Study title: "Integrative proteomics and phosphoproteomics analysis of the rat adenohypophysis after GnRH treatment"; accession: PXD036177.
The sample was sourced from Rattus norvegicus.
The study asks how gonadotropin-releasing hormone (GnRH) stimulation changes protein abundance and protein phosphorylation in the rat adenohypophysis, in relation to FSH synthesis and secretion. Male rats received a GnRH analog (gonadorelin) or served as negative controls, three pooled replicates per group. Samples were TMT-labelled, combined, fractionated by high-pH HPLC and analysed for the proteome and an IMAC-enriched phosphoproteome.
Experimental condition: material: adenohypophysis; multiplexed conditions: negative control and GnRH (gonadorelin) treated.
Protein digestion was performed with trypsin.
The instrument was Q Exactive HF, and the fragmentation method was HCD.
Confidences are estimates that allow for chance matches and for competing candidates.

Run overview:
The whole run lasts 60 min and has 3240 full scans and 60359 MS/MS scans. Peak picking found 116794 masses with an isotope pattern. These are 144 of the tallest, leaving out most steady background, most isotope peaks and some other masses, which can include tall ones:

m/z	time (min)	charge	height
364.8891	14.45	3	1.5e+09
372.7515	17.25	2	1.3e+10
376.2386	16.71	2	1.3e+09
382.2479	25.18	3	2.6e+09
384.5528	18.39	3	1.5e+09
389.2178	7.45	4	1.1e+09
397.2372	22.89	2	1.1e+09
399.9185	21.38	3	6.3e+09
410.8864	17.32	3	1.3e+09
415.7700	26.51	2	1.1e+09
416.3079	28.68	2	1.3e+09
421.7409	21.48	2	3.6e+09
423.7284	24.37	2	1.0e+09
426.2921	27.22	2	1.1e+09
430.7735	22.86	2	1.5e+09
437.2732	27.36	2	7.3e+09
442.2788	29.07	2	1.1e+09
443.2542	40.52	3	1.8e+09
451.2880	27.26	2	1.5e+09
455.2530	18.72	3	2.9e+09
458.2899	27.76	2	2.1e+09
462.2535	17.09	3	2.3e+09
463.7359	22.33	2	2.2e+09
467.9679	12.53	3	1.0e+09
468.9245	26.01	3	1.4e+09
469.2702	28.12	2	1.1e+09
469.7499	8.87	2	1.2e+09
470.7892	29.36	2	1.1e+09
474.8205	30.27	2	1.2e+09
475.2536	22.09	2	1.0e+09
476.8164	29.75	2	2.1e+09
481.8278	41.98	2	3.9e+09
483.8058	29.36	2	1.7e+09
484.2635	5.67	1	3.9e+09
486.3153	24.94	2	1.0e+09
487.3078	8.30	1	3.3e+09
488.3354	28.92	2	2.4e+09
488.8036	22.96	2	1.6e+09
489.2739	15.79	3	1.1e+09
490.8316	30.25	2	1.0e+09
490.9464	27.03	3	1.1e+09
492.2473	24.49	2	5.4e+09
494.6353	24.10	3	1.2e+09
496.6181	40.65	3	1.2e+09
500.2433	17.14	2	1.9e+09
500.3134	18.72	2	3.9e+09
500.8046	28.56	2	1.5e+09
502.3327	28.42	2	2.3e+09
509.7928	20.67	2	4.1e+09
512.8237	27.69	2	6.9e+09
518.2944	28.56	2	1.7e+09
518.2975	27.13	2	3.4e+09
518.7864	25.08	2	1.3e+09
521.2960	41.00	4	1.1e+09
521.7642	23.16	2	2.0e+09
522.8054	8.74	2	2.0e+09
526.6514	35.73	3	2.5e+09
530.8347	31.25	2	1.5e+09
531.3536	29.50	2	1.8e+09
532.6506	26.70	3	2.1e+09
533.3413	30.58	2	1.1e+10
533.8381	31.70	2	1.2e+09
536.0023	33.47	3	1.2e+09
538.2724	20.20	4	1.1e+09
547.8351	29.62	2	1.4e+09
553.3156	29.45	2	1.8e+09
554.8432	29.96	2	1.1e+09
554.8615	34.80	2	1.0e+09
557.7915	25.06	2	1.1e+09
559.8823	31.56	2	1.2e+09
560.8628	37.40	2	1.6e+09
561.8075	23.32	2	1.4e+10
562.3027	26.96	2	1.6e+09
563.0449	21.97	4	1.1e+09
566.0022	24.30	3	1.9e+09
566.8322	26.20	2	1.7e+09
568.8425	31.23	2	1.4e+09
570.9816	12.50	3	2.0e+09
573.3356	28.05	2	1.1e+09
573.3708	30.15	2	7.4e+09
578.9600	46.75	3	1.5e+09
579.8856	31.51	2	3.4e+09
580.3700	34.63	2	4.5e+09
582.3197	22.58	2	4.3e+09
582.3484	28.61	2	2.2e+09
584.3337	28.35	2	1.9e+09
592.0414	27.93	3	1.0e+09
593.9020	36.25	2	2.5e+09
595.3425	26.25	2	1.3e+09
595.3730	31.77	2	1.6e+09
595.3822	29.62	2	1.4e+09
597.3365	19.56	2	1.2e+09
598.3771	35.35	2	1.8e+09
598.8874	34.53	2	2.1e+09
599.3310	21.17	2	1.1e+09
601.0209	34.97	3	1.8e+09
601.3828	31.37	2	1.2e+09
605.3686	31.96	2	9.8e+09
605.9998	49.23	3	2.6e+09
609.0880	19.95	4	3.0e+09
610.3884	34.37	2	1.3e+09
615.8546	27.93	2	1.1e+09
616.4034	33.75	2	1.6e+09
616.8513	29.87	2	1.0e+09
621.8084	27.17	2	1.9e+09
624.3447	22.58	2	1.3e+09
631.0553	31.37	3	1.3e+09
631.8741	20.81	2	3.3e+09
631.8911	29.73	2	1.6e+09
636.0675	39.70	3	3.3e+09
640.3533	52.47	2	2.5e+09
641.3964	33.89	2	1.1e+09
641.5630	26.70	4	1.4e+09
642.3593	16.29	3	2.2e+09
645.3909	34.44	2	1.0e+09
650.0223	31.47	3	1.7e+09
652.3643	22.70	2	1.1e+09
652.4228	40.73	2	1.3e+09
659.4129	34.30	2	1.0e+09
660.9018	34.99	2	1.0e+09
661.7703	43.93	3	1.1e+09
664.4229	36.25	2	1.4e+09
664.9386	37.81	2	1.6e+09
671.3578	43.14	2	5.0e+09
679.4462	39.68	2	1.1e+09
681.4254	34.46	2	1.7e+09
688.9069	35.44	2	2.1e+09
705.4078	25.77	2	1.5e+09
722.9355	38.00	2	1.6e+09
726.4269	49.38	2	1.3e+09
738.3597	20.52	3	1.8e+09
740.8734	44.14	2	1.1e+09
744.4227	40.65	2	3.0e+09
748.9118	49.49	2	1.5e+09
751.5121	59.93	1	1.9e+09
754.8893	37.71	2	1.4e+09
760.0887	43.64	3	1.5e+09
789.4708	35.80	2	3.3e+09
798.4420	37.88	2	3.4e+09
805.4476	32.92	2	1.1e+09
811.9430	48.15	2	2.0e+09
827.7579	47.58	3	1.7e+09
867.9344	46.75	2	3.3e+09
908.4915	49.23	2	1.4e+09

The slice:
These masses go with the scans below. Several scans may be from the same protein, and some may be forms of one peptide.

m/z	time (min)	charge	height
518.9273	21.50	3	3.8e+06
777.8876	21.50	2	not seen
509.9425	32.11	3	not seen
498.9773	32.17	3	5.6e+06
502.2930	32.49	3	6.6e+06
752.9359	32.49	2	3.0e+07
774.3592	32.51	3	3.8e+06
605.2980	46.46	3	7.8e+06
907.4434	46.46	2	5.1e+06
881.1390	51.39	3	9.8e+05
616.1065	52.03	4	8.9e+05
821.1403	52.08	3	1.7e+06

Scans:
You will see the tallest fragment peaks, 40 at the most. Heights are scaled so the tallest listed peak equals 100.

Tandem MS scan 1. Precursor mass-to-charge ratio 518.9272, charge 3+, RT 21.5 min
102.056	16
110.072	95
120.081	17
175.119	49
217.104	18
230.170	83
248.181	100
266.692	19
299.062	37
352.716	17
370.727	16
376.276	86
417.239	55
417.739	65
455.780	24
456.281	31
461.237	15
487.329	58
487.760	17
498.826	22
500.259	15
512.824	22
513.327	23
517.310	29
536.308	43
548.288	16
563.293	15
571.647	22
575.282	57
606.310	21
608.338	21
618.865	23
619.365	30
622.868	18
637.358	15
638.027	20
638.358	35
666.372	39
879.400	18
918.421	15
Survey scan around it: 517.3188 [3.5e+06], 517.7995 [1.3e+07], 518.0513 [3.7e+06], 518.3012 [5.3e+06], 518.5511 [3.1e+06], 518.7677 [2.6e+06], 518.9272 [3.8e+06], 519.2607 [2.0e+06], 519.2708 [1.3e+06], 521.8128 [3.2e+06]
Leading candidate: [TMT6plex]-AC[Carbamidomethyl]NLDDTC[Carbamidomethyl]K[TMT6plex]
Certainty: 0.99
Protein: GDNF family receptor alpha-1 (Gfra1, Q62997)
What each peak is: 230.170 (tag ion), 376.276 (y1), 461.237 (b2), 536.308 (y2), 575.282 (b3), 637.358 (y3), 918.421 (b6)

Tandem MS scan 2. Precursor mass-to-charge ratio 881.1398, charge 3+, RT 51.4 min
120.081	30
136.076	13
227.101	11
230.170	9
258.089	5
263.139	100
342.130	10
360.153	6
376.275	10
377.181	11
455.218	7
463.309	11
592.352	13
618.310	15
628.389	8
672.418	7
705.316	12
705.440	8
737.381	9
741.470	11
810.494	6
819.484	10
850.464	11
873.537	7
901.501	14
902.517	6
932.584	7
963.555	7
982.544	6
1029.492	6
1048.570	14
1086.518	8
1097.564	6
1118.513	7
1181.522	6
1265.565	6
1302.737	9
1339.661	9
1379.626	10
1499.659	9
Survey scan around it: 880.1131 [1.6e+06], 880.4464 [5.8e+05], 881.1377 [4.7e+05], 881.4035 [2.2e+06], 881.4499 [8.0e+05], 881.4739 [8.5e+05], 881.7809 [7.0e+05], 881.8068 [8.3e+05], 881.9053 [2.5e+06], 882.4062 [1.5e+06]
Leading candidate: [TMT6plex]-TLIDFYDNQPC[Carbamidomethyl]INLIESK[TMT6plex]
Certainty: 0.99
Protein: Unconventional myosin-Va (Myo5a, Q9QYF3)
What each peak is: 120.081 (imm. F), 136.076 (imm. Y), 230.170 (tag ion), 376.275 (y1), 463.309 (y2), 592.352 (y3), 672.418 (b4), 705.440 (y4), 819.484 (b5), 982.544 (b6), 1097.564 (b7), 1302.737 (y9), 1339.661 (b9)

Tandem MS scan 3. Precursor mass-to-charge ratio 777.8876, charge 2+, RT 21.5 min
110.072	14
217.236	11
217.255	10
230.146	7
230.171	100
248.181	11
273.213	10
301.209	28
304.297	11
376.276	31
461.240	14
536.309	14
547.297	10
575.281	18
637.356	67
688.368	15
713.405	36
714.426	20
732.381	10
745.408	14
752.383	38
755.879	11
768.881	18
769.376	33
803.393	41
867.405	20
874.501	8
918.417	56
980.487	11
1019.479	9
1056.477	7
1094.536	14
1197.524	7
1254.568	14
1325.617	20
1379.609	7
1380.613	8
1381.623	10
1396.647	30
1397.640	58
Same neutral mass as scan 1, in a different charge state and at about the same time. Shared peaks include that scan's b2, b3, b6, y1, y2 and y3.
Leading candidate: [TMT6plex]-AC[Carbamidomethyl]NLDDTC[Carbamidomethyl]K[TMT6plex]
Certainty: 0.99
Protein: GDNF family receptor alpha-1 (Gfra1, Q62997)
What each peak is: 230.171 (tag ion), 273.213 (a1), 301.209 (b1), 376.276 (y1), 461.240 (b2), 536.309 (y2), 575.281 (b3), 637.356 (y3), 688.368 (b4), 752.383 (y4), 768.881 (precursor-H2O++), 769.376 (precursor-NH3++), 803.393 (b5), 867.405 (y5), 918.417 (b6), 980.487 (y6), 1019.479 (b7), 1094.536 (y7), 1254.568 (y8)

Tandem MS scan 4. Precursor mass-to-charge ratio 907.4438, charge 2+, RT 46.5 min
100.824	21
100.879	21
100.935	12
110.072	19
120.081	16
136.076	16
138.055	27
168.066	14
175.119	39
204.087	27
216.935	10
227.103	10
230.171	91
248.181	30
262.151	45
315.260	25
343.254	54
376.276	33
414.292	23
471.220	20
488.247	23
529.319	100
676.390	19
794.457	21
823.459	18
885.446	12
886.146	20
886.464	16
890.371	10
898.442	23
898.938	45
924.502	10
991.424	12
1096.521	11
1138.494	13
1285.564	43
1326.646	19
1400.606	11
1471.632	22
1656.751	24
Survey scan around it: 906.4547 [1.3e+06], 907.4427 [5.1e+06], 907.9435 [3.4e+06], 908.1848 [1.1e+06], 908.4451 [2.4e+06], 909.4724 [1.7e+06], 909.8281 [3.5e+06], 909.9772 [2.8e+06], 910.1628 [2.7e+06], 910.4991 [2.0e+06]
Leading candidate: [TMT6plex]-LADFFTNC[Carbamidomethyl]QPESR
Certainty: 0.99
Protein: GDNF family receptor alpha-1 (Gfra1, Q62997)
What each peak is: 120.081 (imm. F), 175.119 (y1), 227.103 (PE internal), 230.171 (tag ion), 262.151 (y2), 315.260 (a1), 343.254 (b1), 414.292 (b2), 471.220 (y4-NH3), 488.247 (y4), 529.319 (b3), 676.390 (b4), 823.459 (b5), 890.371 (y7), 898.442 (precursor-H2O++), 898.938 (precursor-NH3++), 924.502 (b6), 991.424 (y8), 1138.494 (y9), 1285.564 (y10), 1326.646 (b9), 1400.606 (y11), 1471.632 (y12)

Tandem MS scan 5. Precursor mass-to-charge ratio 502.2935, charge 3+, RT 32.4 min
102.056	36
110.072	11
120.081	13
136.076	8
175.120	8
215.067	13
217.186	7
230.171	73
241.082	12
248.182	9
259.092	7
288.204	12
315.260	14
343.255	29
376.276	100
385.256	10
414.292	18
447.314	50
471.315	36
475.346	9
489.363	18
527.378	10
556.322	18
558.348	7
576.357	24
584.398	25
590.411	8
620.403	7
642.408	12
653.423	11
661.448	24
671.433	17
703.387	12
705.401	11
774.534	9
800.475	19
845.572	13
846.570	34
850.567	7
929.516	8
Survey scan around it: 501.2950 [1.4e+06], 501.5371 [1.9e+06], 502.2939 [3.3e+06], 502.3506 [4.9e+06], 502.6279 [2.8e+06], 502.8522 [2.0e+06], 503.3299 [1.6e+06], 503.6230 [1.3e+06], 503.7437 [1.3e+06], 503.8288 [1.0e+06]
Leading candidate: [TMT6plex]-LQLSEEEAK[TMT6plex]
Certainty: 0.99
Protein: Unconventional myosin-Va (Myo5a, Q9QYF3)
What each peak is: 102.056 (imm. E), 230.171 (tag ion), 241.082 (EE-H2O internal), 259.092 (EE internal), 315.260 (a1), 343.255 (b1), 376.276 (y1), 447.314 (y2), 471.315 (b2), 558.348 (y3-H2O), 576.357 (y3), 584.398 (b3), 653.423 (b4-H2O), 671.433 (b4), 705.401 (y4), 800.475 (b5), 929.516 (b6)

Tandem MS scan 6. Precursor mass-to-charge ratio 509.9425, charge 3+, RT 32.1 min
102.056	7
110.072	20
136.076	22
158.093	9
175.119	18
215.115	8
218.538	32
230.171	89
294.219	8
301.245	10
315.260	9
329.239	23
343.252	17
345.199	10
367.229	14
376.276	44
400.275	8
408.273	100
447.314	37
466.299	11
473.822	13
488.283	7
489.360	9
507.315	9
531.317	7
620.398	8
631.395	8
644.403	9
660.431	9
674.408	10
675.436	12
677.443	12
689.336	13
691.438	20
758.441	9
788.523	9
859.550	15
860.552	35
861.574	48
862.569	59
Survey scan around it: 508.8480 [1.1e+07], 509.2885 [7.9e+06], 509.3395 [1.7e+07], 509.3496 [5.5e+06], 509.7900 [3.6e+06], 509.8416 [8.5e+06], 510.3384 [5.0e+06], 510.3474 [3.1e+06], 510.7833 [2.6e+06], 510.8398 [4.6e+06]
Leading candidate: [TMT6plex]-LEQEEYMK[TMT6plex]
Certainty: 0.90
Protein: Unconventional myosin-Va (Myo5a, Q9QYF3) (or a close relative)
What each peak is: 102.056 (imm. E), 136.076 (imm. Y), 230.171 (tag ion), 315.260 (a1), 343.252 (b1), 376.276 (y1), 507.315 (y2)

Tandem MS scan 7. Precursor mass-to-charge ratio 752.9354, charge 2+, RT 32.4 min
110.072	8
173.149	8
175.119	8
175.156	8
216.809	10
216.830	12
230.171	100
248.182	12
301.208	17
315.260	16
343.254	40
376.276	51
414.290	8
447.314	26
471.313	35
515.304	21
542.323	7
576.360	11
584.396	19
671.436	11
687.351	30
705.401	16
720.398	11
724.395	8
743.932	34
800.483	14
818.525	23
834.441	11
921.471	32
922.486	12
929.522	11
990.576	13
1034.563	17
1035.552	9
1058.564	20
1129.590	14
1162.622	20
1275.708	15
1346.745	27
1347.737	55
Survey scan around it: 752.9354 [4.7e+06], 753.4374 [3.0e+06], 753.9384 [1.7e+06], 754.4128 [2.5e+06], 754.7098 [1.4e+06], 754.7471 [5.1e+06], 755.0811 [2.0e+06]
Same neutral mass as scan 5, in a different charge state and at about the same time. Recurring here: scan 5's b3, b4, b5, b6, y1, y2, y3 and y4.
Leading candidate: [TMT6plex]-LQLSEEEAK[TMT6plex]
Certainty: 0.99
Protein: Unconventional myosin-Va (Myo5a, Q9QYF3)
What each peak is: 230.171 (tag ion), 315.260 (a1), 343.254 (b1), 376.276 (y1), 447.314 (y2), 471.313 (b2), 576.360 (y3), 584.396 (b3), 671.436 (b4), 705.401 (y4), 743.932 (precursor-H2O++), 800.483 (b5), 834.441 (y5), 921.471 (y6), 929.522 (b6), 1034.563 (y7), 1058.564 (b7), 1129.590 (b8), 1162.622 (y8)

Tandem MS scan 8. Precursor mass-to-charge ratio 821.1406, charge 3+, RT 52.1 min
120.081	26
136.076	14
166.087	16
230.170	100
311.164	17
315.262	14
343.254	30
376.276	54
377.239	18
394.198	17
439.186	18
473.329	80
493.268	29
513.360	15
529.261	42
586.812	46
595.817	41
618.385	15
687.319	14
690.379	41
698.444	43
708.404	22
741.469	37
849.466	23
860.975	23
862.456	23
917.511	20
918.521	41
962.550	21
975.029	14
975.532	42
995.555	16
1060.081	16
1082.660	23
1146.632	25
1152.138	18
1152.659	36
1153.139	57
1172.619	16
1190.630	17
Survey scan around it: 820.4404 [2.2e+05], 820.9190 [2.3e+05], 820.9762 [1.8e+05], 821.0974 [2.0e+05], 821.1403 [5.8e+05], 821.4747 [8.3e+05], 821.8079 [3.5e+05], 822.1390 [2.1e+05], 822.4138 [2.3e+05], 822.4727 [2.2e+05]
Leading candidate: [TMT6plex]-LGILDLLDEEC[Carbamidomethyl]K[TMT6plex]MPK[TMT6plex]
Certainty: 0.90
Protein: Unconventional myosin-Va (Myo5a, Q9QYF3)
What each peak is: 230.170 (tag ion), 315.262 (a1), 343.254 (b1), 376.276 (y1), 473.329 (y2), 513.360 (b3), 690.379 (y7++), 741.469 (b5), 860.975 (y10++), 975.029 (y12++), 1060.081 (y14++), 1082.660 (b8)
Likely also present: [TMT6plex]-VNTFSALLLEPYK[TMT6plex]PPSTQ, charge 3, m/z 821.80; its peaks: 529.261 (y5), 849.466 (b6), 962.550 (b7), 1146.632 (y8)

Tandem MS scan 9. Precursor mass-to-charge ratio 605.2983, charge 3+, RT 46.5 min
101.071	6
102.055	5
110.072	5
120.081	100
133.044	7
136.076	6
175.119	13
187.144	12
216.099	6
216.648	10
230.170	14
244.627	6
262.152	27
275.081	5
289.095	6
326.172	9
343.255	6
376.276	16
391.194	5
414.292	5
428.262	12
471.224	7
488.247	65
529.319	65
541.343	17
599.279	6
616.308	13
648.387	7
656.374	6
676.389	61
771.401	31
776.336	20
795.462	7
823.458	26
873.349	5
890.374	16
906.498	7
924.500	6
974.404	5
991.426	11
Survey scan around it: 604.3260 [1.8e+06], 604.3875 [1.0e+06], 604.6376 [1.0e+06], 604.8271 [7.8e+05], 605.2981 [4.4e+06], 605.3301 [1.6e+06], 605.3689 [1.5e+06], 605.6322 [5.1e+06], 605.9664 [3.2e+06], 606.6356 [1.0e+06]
Same neutral mass as scan 4, in a different charge state and at about the same time. The peaks in common include scan 4's b4, b5, b6, y1, y2, y4, y7 and y8.
Leading candidate: [TMT6plex]-LADFFTNC[Carbamidomethyl]QPESR
Certainty: 0.99
Protein: GDNF family receptor alpha-1 (Gfra1, Q62997)
What each peak is: 101.071 (imm. Q), 102.055 (imm. E), 120.081 (imm. F), 133.044 (imm. C(cam)), 175.119 (y1), 216.099 (TN internal), 230.170 (tag ion), 244.627 (y4++), 262.152 (y2), 275.081 (NC[Carbamidomethyl] internal), 289.095 (C[Carbamidomethyl]Q internal), 343.255 (b1), 391.194 (y3), 414.292 (b2), 471.224 (y4-NH3), 488.247 (y4), 529.319 (b3), 599.279 (y5-NH3), 616.308 (y5), 676.389 (b4), 776.336 (y6), 795.462 (a5), 823.458 (b5), 873.349 (y7-NH3), 890.374 (y7), 906.498 (b6-H2O), 924.500 (b6), 974.404 (y8-NH3), 991.426 (y8)

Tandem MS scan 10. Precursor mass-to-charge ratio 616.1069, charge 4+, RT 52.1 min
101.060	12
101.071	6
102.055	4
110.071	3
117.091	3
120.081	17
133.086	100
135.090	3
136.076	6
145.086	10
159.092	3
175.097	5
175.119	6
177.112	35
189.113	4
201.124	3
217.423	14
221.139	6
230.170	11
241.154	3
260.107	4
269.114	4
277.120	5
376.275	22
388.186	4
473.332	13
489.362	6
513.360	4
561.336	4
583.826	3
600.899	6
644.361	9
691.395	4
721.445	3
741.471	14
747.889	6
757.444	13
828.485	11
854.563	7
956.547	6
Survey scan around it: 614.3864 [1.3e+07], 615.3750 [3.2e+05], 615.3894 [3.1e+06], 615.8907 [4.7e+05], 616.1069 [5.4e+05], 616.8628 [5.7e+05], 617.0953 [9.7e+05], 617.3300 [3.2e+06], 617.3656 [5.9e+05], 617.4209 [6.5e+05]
Same neutral mass as scan 8, at another charge and at about the same time. Shared peaks include scan 8's b3, b5, y1 and y2.
Leading candidate: [TMT6plex]-LGILDLLDEEC[Carbamidomethyl]K[TMT6plex]MPK[TMT6plex]
Certainty: 0.99
Protein: Unconventional myosin-Va (Myo5a, Q9QYF3)
What each peak is: 102.055 (imm. E), 230.170 (tag ion), 376.275 (y1), 473.332 (y2), 513.360 (b3), 561.336 (y5++), 741.471 (b5), 747.889 (y8++), 854.563 (b6)

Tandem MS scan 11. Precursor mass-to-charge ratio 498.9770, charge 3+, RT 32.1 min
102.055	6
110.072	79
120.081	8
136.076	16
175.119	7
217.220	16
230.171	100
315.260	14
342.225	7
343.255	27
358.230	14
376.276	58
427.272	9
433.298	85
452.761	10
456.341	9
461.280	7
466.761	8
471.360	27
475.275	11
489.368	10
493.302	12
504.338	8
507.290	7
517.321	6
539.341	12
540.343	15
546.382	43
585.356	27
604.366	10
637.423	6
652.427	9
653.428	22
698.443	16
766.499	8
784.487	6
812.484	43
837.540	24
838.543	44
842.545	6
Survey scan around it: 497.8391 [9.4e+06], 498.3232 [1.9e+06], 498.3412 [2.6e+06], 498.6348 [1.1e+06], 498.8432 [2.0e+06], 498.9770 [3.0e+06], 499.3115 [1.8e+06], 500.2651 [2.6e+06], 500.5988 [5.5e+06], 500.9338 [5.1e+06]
Leading candidate: [TMT6plex]-QINLNHLGK[TMT6plex]
Certainty: 0.99
Protein: PrdX deacylase domain-containing protein 1 (Prorsd1, A0ABZ3NNM8)
What each peak is: 110.072 (imm. H), 230.171 (tag ion), 342.225 (y4++), 358.230 (b1), 376.276 (y1), 433.298 (y2), 466.761 (b6-NH3++), 475.275 (b6++), 493.302 (precursor-NH3+++), 546.382 (y3), 585.356 (b3), 698.443 (b4), 784.487 (a5), 812.484 (b5)

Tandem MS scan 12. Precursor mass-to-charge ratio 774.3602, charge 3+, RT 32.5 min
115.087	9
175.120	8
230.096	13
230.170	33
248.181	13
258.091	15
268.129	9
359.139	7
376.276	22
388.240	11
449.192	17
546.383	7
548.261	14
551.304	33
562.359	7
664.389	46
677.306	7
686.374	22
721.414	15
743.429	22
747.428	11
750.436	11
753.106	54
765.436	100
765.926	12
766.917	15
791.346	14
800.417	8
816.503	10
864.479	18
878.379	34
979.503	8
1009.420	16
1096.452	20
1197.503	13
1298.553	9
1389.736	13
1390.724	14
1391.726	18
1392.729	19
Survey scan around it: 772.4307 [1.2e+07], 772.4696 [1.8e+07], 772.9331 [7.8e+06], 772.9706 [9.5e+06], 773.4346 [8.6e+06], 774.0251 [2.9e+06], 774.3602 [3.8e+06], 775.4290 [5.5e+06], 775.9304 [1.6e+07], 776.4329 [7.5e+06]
Leading candidate: [TMT6plex]-SAYITPC[Carbamidomethyl]TTSMSNEVC[Carbamidomethyl]NR at M+1
Certainty: 0.99
Protein: GDNF family receptor alpha-1 (Gfra1, Q62997)
What each peak is: 175.120 (y1), 230.096 (PC[Carbamidomethyl]-CO internal), 230.170 (tag ion), 258.091 (PC[Carbamidomethyl] internal), 359.139 (TPC[Carbamidomethyl] internal), 388.240 (b2), 449.192 (y3), 548.261 (y4), 551.304 (b3), 664.389 (b4), 677.306 (y5), 747.428 (b5-H2O), 765.436 (b5), 791.346 (y6), 878.379 (y7), 1009.420 (y8), 1096.452 (y9), 1197.503 (y10), 1298.553 (y11)

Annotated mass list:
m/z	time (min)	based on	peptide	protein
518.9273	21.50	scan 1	[TMT6plex]-AC[Carbamidomethyl]NLDDTC[Carbamidomethyl]K[TMT6plex]	Gfra1
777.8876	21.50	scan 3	[TMT6plex]-AC[Carbamidomethyl]NLDDTC[Carbamidomethyl]K[TMT6plex]	Gfra1
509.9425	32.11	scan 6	[TMT6plex]-LEQEEYMK[TMT6plex]	Myo5a (or a close relative)
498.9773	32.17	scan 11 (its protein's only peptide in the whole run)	[TMT6plex]-QINLNHLGK[TMT6plex]	Prorsd1 (rests on one peptide)
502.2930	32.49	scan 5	[TMT6plex]-LQLSEEEAK[TMT6plex]	Myo5a
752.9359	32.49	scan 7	[TMT6plex]-LQLSEEEAK[TMT6plex]	Myo5a
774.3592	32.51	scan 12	[TMT6plex]-SAYITPC[Carbamidomethyl]TTSMSNEVC[Carbamidomethyl]NR at M+1	Gfra1
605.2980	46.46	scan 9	[TMT6plex]-LADFFTNC[Carbamidomethyl]QPESR	Gfra1
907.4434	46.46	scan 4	[TMT6plex]-LADFFTNC[Carbamidomethyl]QPESR	Gfra1
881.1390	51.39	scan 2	[TMT6plex]-TLIDFYDNQPC[Carbamidomethyl]INLIESK[TMT6plex]	Myo5a
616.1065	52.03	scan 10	[TMT6plex]-LGILDLLDEEC[Carbamidomethyl]K[TMT6plex]MPK[TMT6plex]	Myo5a
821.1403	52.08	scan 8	[TMT6plex]-LGILDLLDEEC[Carbamidomethyl]K[TMT6plex]MPK[TMT6plex]	Myo5a

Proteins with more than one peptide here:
- Scans 1, 3, 4, 9 and 12: 3 peptides of GDNF family receptor alpha-1 (Gfra1, Q62997). These scans cover residues 160-168, 172-189 and 260-272 of its 468 residues.
- Scans 2, 5, 6, 7, 8 and 10: 4 peptides of Unconventional myosin-Va (Myo5a, Q9QYF3). These scans cover residues 472-479, 485-517 and 971-979 of its 1828 residues. 1 of the peptides could also come from a close relative.